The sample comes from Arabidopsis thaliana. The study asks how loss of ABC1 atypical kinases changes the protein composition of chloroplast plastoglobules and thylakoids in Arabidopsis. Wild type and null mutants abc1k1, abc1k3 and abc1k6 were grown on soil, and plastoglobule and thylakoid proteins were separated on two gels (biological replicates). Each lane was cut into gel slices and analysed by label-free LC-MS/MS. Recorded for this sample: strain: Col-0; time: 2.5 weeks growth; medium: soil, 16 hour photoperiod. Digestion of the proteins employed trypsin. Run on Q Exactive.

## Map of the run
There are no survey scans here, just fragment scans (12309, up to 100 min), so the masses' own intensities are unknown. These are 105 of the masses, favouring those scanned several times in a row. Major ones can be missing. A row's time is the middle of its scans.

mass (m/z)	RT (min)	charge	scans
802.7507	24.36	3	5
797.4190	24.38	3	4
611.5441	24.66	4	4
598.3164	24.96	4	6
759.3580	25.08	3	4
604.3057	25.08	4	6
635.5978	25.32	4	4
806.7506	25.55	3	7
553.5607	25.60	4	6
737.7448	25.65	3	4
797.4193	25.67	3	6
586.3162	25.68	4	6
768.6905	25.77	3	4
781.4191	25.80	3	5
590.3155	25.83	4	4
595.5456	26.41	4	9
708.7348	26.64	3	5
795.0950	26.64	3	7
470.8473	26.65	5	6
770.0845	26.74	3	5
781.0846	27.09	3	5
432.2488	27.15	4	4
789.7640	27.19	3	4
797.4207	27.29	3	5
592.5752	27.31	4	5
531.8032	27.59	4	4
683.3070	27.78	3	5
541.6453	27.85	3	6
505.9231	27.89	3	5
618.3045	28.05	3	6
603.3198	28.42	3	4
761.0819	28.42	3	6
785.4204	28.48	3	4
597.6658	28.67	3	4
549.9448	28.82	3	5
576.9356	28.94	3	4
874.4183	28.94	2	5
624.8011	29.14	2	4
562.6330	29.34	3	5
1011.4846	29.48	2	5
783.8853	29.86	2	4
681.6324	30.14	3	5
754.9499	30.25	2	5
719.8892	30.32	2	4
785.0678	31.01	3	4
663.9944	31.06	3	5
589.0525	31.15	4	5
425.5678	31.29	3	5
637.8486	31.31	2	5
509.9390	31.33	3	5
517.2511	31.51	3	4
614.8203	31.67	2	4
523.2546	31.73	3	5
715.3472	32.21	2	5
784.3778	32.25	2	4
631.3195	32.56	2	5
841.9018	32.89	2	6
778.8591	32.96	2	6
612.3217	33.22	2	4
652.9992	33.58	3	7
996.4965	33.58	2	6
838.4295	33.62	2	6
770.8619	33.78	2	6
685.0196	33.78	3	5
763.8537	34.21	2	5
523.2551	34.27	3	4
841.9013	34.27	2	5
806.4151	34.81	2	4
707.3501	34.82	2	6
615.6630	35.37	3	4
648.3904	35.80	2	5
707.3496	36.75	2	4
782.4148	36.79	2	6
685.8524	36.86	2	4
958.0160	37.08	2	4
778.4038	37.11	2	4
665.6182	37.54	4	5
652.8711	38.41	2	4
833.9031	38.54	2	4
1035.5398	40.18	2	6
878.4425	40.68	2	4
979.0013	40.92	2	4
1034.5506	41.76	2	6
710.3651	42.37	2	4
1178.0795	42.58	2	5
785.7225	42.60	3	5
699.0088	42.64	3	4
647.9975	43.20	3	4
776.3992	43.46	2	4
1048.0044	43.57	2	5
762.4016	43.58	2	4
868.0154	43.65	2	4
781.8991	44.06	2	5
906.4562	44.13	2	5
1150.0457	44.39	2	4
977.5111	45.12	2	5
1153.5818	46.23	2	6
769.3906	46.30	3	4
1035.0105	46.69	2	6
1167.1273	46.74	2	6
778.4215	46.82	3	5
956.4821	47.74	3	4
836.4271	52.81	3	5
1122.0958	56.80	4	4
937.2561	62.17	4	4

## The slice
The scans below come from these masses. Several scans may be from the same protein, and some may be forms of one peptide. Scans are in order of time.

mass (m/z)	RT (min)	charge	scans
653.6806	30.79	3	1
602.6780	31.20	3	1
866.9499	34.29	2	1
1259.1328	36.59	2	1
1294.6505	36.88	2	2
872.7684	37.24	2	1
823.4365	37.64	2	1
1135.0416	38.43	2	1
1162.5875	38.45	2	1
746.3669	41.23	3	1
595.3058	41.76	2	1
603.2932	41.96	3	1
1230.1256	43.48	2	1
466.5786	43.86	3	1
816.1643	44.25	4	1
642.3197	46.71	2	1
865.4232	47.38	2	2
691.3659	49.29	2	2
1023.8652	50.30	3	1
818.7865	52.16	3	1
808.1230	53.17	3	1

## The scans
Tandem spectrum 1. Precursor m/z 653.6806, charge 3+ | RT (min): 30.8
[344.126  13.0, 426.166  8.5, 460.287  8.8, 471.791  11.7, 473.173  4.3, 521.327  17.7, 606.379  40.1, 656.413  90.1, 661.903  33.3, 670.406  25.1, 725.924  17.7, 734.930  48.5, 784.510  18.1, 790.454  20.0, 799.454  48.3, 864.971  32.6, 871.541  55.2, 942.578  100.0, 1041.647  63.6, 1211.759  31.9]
Candidate: ETMEEQGLVASKPVAITR
How sure: high, 99%
Also possible: none
From: Uncharacterized protein At4g13200, chloroplastic (At4g13200, Q8LDV3)
Peak identities:
ion	m/z
b3-H2O	344.126
y4	460.287
y9^2	471.791
b4-H2O	473.173
y10^2	521.327
y12^2	606.379
y6	656.413
y13-NH3^2	661.903
y13^2	670.406
y14-H2O^2	725.924
y14^2	734.930
y7	784.510
y15-H2O^2	790.454
y15^2	799.454
y16^2	864.971
y8	871.541
y9	942.578
y10	1041.647
y12	1211.759

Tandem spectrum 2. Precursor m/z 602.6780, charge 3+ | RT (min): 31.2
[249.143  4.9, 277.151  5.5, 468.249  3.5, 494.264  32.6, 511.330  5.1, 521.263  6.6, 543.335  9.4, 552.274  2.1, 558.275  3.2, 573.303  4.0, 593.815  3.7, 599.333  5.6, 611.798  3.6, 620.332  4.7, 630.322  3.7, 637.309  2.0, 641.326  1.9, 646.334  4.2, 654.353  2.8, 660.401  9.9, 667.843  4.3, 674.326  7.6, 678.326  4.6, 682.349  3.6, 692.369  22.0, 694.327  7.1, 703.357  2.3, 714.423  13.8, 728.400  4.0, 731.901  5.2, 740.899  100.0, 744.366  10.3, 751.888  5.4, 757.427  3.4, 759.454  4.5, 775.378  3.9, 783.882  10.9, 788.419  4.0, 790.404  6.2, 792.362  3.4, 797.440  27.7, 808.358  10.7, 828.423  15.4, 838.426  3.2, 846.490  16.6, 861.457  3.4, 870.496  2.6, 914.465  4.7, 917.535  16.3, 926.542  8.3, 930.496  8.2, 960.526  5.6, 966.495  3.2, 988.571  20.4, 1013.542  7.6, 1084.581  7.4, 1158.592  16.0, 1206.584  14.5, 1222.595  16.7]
Candidate: LVLPGELAK[Carbamidomethyl]HAVSEGTK
How sure: medium, 75%
Also possible: other, very low, 25%
From: Histone H2B.3 (At2g28720, Q9SI96) (or a close relative), if the peptide is right
Peak identities:
ion	m/z
internal PGELA	468.249
y14^3	494.264
y5	521.263
y11^2	599.333
y6	620.332
y7-NH3	674.326
y13^2	692.369
y14-H2O^2	731.901
y14^2	740.899
y15-H2O^2	788.419
y15^2	797.440
y8	828.423
y9	1013.542
y10	1084.581

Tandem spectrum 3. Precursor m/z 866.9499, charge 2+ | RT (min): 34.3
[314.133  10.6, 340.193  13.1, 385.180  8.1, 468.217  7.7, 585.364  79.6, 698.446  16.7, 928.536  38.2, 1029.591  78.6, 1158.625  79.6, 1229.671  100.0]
Candidate: ATTTEAETTELPEIVK
How sure: fairly high, 90%
Also possible: none
From: Protein CURVATURE THYLAKOID 1B, chloroplastic (CURT1B, Q8LCA1)
Peak identities:
ion	m/z
y5	585.364
y6	698.446
y8	928.536
y9	1029.591
y10	1158.625
y11	1229.671

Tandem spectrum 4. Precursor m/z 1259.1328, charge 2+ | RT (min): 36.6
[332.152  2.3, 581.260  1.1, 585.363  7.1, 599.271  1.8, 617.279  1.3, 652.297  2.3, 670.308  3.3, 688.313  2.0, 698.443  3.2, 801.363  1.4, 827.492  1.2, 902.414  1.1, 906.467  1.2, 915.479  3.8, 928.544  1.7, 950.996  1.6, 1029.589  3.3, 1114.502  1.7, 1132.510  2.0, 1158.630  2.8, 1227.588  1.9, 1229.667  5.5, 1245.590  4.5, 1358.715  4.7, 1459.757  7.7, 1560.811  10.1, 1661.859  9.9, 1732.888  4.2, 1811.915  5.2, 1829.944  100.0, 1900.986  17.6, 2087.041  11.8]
Against scan 3, the neutral mass is about 784.37 Da heavier. The peaks in common include scan 3's y5, y6, y8, y9, y10 and y11.
Candidate: TTEVGEAPATTTEAETTELPEIVK
How sure: high, 99%
Also possible: none
From: Protein CURVATURE THYLAKOID 1B, chloroplastic (CURT1B, Q8LCA1)
Peak identities:
ion	m/z
b3	332.152
y5	585.363
b6-H2O	599.271
b6	617.279
b7-H2O	670.308
b7	688.313
y6	698.443
y7	827.492
y17-H2O^2	906.467
y17^2	915.479
y8	928.544
y18^2	950.996
y9	1029.589
y10	1158.630
y11	1229.667
y12	1358.715
y13	1459.757
y14	1560.811
y15	1661.859
y16	1732.888
y17	1829.944
y18	1900.986
y20	2087.041

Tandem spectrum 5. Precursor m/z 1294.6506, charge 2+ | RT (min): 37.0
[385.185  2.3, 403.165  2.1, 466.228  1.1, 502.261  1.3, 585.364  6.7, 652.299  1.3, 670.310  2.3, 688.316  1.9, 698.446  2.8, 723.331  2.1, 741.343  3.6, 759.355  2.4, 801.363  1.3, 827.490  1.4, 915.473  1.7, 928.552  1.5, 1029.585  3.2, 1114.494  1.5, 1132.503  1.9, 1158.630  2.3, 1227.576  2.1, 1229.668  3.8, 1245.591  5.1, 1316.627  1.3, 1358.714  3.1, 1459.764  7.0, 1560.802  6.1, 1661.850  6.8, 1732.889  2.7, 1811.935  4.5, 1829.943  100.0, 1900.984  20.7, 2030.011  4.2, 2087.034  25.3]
Against scan 4, the neutral mass is about 71.04 Da heavier. The peaks in common include that scan's y13, y14, y15, y16, y17, y17^2, y18 and y20. Moved by the same mass: scan 4's b6 to 688.316 (b7 here), b7 to 759.355 (b8 here).
Candidate: ATTEVGEAPATTTEAETTELPEIVK
How sure: high, 99%
Also possible: none
From: Protein CURVATURE THYLAKOID 1B, chloroplastic (CURT1B, Q8LCA1)
Peak identities:
ion	m/z
y5	585.364
b7-H2O	670.310
b7	688.316
y6	698.446
b8-H2O	741.343
b8	759.355
y7	827.490
y17^2	915.473
y9	1029.585
y10	1158.630
y11	1229.668
y12	1358.714
y13	1459.764
y14	1560.802
y15	1661.850
y16	1732.889
y17-H2O	1811.935
y17	1829.943
y18	1900.984
y19	2030.011
y20	2087.034

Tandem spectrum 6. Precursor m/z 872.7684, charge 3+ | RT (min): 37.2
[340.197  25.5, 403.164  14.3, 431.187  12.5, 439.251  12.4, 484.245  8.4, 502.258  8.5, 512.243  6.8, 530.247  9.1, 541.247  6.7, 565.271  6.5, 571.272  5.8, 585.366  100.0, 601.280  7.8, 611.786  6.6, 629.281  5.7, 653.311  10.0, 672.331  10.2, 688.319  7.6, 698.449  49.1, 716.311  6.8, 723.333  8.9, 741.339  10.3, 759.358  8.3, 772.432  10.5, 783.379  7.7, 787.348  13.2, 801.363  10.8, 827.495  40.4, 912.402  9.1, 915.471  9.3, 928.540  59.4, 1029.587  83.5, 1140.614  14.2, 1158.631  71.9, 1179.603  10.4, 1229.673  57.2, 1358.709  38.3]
Candidate: AT[Formyl]TEVGEAPATTTEAETTELPEIVK
How sure: very low, 15%
Also possible: ATT[Formyl]EVGEAPATTTEAETTELPEIVK, very low, 15%; other, medium, 70%
From: Protein CURVATURE THYLAKOID 1B, chloroplastic (CURT1B, Q8LCA1), if the peptide is right
Peak identities (first sequence):
ion	m/z
b5-H2O	512.243
b5	530.247
y5	585.366
a7	688.319
y6	698.449
b7	716.311
a8	759.358
b8	787.348
y7	827.495
y17^2	915.471
y8	928.540
y9	1029.587
y10-H2O	1140.614
y10	1158.631
y11	1229.673
y12	1358.709

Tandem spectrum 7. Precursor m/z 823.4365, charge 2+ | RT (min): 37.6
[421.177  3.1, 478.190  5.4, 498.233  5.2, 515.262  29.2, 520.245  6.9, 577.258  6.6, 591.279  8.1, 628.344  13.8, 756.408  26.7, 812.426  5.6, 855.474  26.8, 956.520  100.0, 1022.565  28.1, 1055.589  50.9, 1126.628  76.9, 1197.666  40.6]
Candidate: GIDYAAVTVQLPGGER
How sure: high, 99%
Also possible: none
From: Oxygen-evolving enhancer protein 1-1, chloroplastic (PSBO1, P23321) (or a close relative)
Peak identities:
ion	m/z
internal DYAA	421.177
y5-NH3	498.233
y5	515.262
b5	520.245
b6	591.279
y6	628.344
y7	756.408
y8	855.474
y9	956.520
y10	1055.589
y11	1126.628
y12	1197.666

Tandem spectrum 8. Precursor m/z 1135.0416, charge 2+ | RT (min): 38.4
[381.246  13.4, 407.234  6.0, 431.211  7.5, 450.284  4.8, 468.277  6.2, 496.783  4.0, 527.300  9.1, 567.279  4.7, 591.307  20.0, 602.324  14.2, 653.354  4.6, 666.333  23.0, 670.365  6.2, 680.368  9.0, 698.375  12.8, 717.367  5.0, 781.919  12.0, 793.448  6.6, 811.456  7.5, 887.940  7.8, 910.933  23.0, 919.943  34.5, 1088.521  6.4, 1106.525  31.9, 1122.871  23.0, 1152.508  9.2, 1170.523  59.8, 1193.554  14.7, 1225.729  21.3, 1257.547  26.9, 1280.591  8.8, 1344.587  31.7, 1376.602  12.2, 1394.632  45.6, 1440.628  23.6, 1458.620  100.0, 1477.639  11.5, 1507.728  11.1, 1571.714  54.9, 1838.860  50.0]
Candidate: LTESPGLINSSPYEDGW[Oxidation]M[Oxidation]IK
How sure: low, 40%
Also possible: other, low, 60%
From: Glycine cleavage system H protein 1, mitochondrial (GDH1, P25855) (or a close relative), if the peptide is right
Peak identities:
ion	m/z
y3	407.234
b4	431.211
b6-H2O	567.279
y5	666.333
b7-H2O	680.368
b7	698.375
b8-H2O	793.448
b8	811.456
y16-CH4SO^2	887.940
y16-H2O^2	910.933
y16^2	919.943
y9-CH4SO	1106.525
y9-H2O	1152.508
y9	1170.523
y10-CH4SO	1193.554
y10	1257.547
y11-CH4SO	1280.591
y11	1344.587
y12-CH4SO	1394.632
y12-H2O	1440.628
y12	1458.620
y13	1571.714
y16	1838.860

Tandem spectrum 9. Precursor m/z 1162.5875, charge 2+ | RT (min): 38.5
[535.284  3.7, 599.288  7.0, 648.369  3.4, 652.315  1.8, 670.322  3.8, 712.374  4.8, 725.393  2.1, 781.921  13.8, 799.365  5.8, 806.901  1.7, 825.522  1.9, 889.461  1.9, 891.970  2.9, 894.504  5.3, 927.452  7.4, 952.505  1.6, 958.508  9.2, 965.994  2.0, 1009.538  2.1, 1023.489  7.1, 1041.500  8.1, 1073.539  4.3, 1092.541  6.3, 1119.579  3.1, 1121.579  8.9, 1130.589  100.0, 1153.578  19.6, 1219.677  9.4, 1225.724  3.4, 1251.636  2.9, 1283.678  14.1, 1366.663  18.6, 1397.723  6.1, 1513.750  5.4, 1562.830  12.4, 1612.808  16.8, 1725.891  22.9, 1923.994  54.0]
Candidate: GGSGGPKEEKNPIDFVLGFM[Oxidation]TK
How sure: fairly high, 90%
Also possible: none
From: Thylakoid soluble phosphoprotein (F13I12.120, Q9SD66)
Peak identities:
ion	m/z
y5	599.288
b8-H2O	652.315
b8	670.322
y6	712.374
b9	799.365
b16^2	806.901
b18^2	891.970
b10	927.452
y8	958.508
y9-CH4SO	1009.538
b11-H2O	1023.489
b11	1041.500
y9	1073.539
p-CH4SO^2	1130.589
p-H2O^2	1153.578
y11-CH4SO	1219.677
b13	1251.636
y11	1283.678
b14	1366.663
y12	1397.723
b15	1513.750
b16	1612.808
b17	1725.891

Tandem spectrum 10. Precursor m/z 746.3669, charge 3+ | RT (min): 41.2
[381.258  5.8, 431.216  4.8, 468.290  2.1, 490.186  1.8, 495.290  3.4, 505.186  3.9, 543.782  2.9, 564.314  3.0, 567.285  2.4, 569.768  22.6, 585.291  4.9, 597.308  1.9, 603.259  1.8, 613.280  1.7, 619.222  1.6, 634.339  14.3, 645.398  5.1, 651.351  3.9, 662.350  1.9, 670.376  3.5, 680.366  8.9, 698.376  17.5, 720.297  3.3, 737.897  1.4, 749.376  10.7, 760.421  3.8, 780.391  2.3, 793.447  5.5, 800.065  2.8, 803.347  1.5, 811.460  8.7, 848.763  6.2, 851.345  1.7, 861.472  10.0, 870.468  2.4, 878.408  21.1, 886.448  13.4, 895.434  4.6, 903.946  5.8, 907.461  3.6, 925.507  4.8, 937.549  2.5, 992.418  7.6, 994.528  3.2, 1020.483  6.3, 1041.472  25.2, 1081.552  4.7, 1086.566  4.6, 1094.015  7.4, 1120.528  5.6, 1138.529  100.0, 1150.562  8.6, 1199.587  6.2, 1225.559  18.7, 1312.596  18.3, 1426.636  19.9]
Candidate: LTESPGLINSSPYEDGWMIK
How sure: high, 99%
Also possible: none
From: Glycine cleavage system H protein 1, mitochondrial (GDH1, P25855) (or a close relative)
Peak identities:
ion	m/z
b4	431.216
b6-H2O	567.285
y9^2	569.768
b6	585.291
y10^2	613.280
y5	634.339
a7	670.376
b7-H2O	680.366
b7	698.376
y6	749.376
b8-H2O	793.447
b8	811.460
y7	878.408
y16-NH3^2	895.434
y16^2	903.946
b9	925.507
b10-H2O	994.528
y8	1041.472
b11-H2O	1081.552
y9-H2O	1120.528
y9	1138.529
y10	1225.559
y11	1312.596
y12	1426.636

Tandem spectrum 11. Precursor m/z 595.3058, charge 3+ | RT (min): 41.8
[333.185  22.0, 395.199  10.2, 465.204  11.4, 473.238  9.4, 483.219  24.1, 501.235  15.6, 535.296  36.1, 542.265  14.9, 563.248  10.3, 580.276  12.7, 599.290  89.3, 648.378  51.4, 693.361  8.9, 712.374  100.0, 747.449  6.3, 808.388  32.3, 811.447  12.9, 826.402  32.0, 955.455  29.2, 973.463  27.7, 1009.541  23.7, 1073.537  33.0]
Relative to scan 9, the neutral mass is about 540.26 Da lighter. Shared peaks include that scan's y5, y6 and y9. Shifted by that mass: that scan's b11 to 501.235 (b4 here), b14 to 826.402 (b7 here).
Candidate: EEKNPIDFVLGFM[Oxidation]TK
How sure: high, 99%
Also possible: none
From: Thylakoid soluble phosphoprotein (F13I12.120, Q9SD66)
Peak identities:
ion	m/z
y3	395.199
a4	473.238
b4-H2O	483.219
b4	501.235
y4	542.265
b5-H2O	580.276
y5	599.290
y6-CH4SO	648.378
b6-H2O	693.361
y6	712.374
y7-CH4SO	747.449
b7-H2O	808.388
y7	811.447
b7	826.402
b8-H2O	955.455
b8	973.463
y9-CH4SO	1009.541
y9	1073.537

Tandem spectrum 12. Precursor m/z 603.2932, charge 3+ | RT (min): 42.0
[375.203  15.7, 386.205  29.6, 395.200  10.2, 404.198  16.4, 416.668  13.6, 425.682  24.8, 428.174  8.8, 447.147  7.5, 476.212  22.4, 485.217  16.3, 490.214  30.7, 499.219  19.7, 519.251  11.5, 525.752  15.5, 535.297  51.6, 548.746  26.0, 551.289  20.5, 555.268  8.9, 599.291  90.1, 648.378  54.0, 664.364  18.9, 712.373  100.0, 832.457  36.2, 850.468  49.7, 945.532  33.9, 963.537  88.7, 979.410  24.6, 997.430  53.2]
Candidate: EEKNPIDFVLGFM[Oxidation]TK, carrying an aluminium ion in place of three protons (+23.958 Da) at an undetermined site
How sure: low, 40%
Also possible: other, low, 60%
From: Thylakoid soluble phosphoprotein (F13I12.120, Q9SD66), if the peptide is right
Peak identities:
ion	m/z
y3	395.200
b7^2	425.682
b8-H2O^2	490.214
b8^2	499.219
y5-CH4SO	535.297
y5	599.291
y6-CH4SO	648.378
y6	712.373
b8-H2O	979.410
b8	997.430

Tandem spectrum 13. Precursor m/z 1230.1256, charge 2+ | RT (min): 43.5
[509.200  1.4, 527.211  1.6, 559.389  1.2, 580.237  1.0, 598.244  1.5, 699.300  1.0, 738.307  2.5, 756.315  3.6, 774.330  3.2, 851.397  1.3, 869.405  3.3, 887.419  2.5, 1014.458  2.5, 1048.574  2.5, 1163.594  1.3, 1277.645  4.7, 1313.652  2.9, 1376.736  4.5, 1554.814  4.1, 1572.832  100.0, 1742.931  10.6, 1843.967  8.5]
Candidate: no reliable match

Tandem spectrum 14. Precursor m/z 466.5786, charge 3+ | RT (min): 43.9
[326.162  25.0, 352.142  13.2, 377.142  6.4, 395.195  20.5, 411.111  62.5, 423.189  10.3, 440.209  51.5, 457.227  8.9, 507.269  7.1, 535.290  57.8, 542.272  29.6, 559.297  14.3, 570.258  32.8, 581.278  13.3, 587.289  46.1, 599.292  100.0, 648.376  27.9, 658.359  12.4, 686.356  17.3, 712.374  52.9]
Relative to scan 11, the neutral mass is about 386.18 Da lighter. Recurring here: that scan's y3, y4, y5 and y6. Moved by the same mass: scan 11's b7 to 440.209 (b4 here), b8 to 587.289 (b5 here).
Candidate: NPIDFVLGFM[Oxidation]TK
How sure: high, 99%
Also possible: none
From: Thylakoid soluble phosphoprotein (F13I12.120, Q9SD66)
Peak identities:
ion	m/z
y3	395.195
b4-NH3	423.189
b4	440.209
y5-CH4SO	535.290
y4	542.272
b5-NH3	570.258
y5-H2O	581.278
b5	587.289
y5	599.292
y6-CH4SO	648.376
a6	658.359
b6	686.356
y6	712.374

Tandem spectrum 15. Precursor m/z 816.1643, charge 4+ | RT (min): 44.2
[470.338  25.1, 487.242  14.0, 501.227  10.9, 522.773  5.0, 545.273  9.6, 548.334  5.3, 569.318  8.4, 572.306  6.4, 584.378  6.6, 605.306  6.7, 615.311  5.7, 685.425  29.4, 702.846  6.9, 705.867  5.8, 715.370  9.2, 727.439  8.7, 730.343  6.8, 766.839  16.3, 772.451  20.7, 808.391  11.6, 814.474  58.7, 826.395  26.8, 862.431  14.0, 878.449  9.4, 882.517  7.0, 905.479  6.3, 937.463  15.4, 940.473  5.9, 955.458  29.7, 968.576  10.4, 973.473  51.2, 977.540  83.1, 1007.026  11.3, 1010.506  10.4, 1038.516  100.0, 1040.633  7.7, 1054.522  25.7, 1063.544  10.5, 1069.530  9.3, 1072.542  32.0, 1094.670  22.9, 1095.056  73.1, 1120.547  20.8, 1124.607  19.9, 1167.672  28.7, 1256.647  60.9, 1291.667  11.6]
Candidate: EEKNPIDFVLGFM[Oxidation]TKQDQFYETNPLLK with an M+1 precursor
How sure: fairly high, 90%
Also possible: none
From: Thylakoid soluble phosphoprotein (F13I12.120, Q9SD66)
Peak identities:
ion	m/z
y4	470.338
b8^2	487.242
b4	501.227
y5	584.378
y6	685.425
b7-H2O	808.391
y7	814.474
b7	826.395
b8-H2O	955.458
b8	973.473
y8	977.540
y17^2	1038.516
b9-H2O	1054.522
b9	1072.542
y18^2	1095.056
y9	1124.607

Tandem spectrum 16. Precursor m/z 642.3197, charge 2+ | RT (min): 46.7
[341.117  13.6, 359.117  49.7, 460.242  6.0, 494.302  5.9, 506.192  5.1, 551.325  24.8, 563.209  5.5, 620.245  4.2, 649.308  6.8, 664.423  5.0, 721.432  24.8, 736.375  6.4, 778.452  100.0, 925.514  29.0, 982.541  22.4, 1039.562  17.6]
Candidate: [Formyl]-SEGGFGGLGSLFK
How sure: medium, 80%
Also possible: S[Formyl]EGGFGGLGSLFK, very low, 10%
From: Thylakoid soluble phosphoprotein (F13I12.120, Q9SD66)
Peak identities (first sequence):
ion	m/z
b4-H2O	341.117
b4	359.117
y4	494.302
b5	506.192
y5	551.325
b6	563.209
b7	620.245
y7	721.432
y8	778.452
y9	925.514
y10	982.541
y11	1039.562

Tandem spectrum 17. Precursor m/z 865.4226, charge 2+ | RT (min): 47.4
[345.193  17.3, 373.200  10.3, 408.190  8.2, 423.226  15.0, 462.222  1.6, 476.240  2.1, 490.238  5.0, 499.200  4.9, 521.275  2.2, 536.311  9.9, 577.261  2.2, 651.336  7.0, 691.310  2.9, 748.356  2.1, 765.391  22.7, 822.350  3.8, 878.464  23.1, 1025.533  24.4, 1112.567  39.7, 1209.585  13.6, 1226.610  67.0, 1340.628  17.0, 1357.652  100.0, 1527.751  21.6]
Candidate: AMGIMNSFINDIFEK
How sure: high, 99%
Also possible: none
From: Histone H2B.3 (At2g28720, Q9SI96) (or a close relative)
Peak identities:
ion	m/z
y3	423.226
y4	536.311
y5	651.336
y6-NH3	748.356
y7	878.464
y8	1025.533
y9	1112.567
y10-NH3	1209.585
y10	1226.610
y11-NH3	1340.628
y11	1357.652
y13	1527.751

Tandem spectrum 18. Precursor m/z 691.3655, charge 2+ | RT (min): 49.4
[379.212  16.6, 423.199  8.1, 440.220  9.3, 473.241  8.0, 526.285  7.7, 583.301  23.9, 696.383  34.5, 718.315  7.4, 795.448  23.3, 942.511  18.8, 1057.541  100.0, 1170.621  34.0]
Against scan 14, the neutral mass is about 16.00 Da lighter. The peaks in common include that scan's b4. Moved by the same mass: that scan's y5 to 583.301, y6 to 696.383.
Candidate: NPIDFVLGFMTK
How sure: high, 99%
Also possible: none
From: Thylakoid soluble phosphoprotein (F13I12.120, Q9SD66)
Peak identities:
ion	m/z
b4	440.220
internal PIDF	473.241
y5	583.301
y6	696.383
y7	795.448
y8	942.511
y9	1057.541
y10	1170.621

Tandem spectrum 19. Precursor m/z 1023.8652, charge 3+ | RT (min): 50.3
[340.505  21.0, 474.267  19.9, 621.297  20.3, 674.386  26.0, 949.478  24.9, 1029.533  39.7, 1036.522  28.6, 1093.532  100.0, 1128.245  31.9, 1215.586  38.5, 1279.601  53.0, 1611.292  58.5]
Candidate: VDDKYAIGSLAFAGVVALWGSAGM[Oxidation]ISAIDR
How sure: low, 60%
Also possible: other, low, 40%
From: Protein CURVATURE THYLAKOID 1B, chloroplastic (CURT1B, Q8LCA1), if the peptide is right
Peak identities:
ion	m/z
y4	474.267
b5	621.297
y6	674.386
b9	949.478
y11-CH4SO	1029.533
y10	1036.522
y11	1093.532
y12	1279.601

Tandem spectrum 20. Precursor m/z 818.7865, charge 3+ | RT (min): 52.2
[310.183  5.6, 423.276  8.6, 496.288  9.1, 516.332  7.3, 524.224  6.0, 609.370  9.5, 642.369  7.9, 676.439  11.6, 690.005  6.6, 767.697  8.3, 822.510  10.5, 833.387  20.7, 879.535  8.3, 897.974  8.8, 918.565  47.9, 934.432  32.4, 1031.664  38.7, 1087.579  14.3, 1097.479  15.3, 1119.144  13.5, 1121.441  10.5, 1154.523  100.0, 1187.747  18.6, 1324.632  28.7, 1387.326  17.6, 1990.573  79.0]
Candidate: LPLVPGVLELVGIGYTGW[Dioxidation]FTYK
How sure: very low, 35%
Also possible: other, medium, 65%
From: Protein CURVATURE THYLAKOID 1B, chloroplastic (CURT1B, Q8LCA1), if the peptide is right
Peak identities:
ion	m/z
y2	310.183
b7	676.439
y6	833.387
b9	918.565
y7	934.432
b10	1031.664
y8	1097.479
y9	1154.523
b12	1187.747
y11	1324.632

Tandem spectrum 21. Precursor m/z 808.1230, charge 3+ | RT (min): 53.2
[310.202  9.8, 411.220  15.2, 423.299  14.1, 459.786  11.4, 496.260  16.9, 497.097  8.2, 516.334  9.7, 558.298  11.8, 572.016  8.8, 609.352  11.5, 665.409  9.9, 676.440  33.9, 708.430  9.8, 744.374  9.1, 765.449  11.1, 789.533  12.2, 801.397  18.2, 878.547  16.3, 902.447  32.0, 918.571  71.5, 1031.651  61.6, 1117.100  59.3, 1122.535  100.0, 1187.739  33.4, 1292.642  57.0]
Candidate: LPLVPGVLELVGIGYTGWFTYK
How sure: high, 99%
Also possible: none
From: Protein CURVATURE THYLAKOID 1B, chloroplastic (CURT1B, Q8LCA1)
Peak identities:
ion	m/z
y3	411.220
b4	423.299
y4	558.298
b7	676.440
y5	744.374
b8	789.533
y6	801.397
y7	902.447
b9	918.571
b10	1031.651
y9	1122.535
b12	1187.739
y11	1292.642

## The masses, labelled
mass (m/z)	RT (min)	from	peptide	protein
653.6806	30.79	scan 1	ETMEEQGLVASKPVAITR	At4g13200
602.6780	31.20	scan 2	LVLPGELAK[Carbamidomethyl]HAVSEGTK (uncertain)	At2g28720 (or a close relative), if the peptide is right
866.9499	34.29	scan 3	ATTTEAETTELPEIVK	CURT1B
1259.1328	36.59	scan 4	TTEVGEAPATTTEAETTELPEIVK	CURT1B
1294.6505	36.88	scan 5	ATTEVGEAPATTTEAETTELPEIVK	CURT1B
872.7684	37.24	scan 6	AT[Formyl]TEVGEAPATTTEAETTELPEIVK (only a guess)	CURT1B, if the peptide is right
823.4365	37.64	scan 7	GIDYAAVTVQLPGGER	PSBO1 (or a close relative)
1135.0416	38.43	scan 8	LTESPGLINSSPYEDGW[Oxidation]M[Oxidation]IK (only a guess)	GDH1 (or a close relative), if the peptide is right
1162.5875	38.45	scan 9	GGSGGPKEEKNPIDFVLGFM[Oxidation]TK	F13I12.120
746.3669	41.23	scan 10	LTESPGLINSSPYEDGWMIK	GDH1 (or a close relative)
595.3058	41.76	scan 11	EEKNPIDFVLGFM[Oxidation]TK	F13I12.120
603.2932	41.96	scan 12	EEKNPIDFVLGFM[Oxidation]TK with an aluminium ion in place of three protons (+23.958 Da); the site is not settled (only a guess)	F13I12.120, if the peptide is right
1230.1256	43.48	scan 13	no label	-
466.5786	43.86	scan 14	NPIDFVLGFM[Oxidation]TK	F13I12.120
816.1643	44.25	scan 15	EEKNPIDFVLGFM[Oxidation]TKQDQFYETNPLLK with an M+1 precursor	F13I12.120
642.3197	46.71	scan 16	[Formyl]-SEGGFGGLGSLFK (site uncertain)	F13I12.120
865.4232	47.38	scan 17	AMGIMNSFINDIFEK	At2g28720 (or a close relative)
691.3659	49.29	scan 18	NPIDFVLGFMTK	F13I12.120
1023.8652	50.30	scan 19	VDDKYAIGSLAFAGVVALWGSAGM[Oxidation]ISAIDR (uncertain)	CURT1B, if the peptide is right
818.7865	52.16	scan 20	LPLVPGVLELVGIGYTGW[Dioxidation]FTYK (only a guess)	CURT1B, if the peptide is right
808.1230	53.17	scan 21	LPLVPGVLELVGIGYTGWFTYK	CURT1B

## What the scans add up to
- Scans 3, 4, 5 and 21: 4 peptides of Protein CURVATURE THYLAKOID 1B, chloroplastic (CURT1B, Q8LCA1). These scans cover residues 64-88 and 127-148 of its 174 residues. Scans 6, 19 and 20 may belong here too.
- Scans 9, 11, 14, 15, 16 and 18: 5 peptides of Thylakoid soluble phosphoprotein (F13I12.120, Q9SD66). These scans cover residues 23-56 and 87-99 of its 100 residues. Scan 12 may belong here too.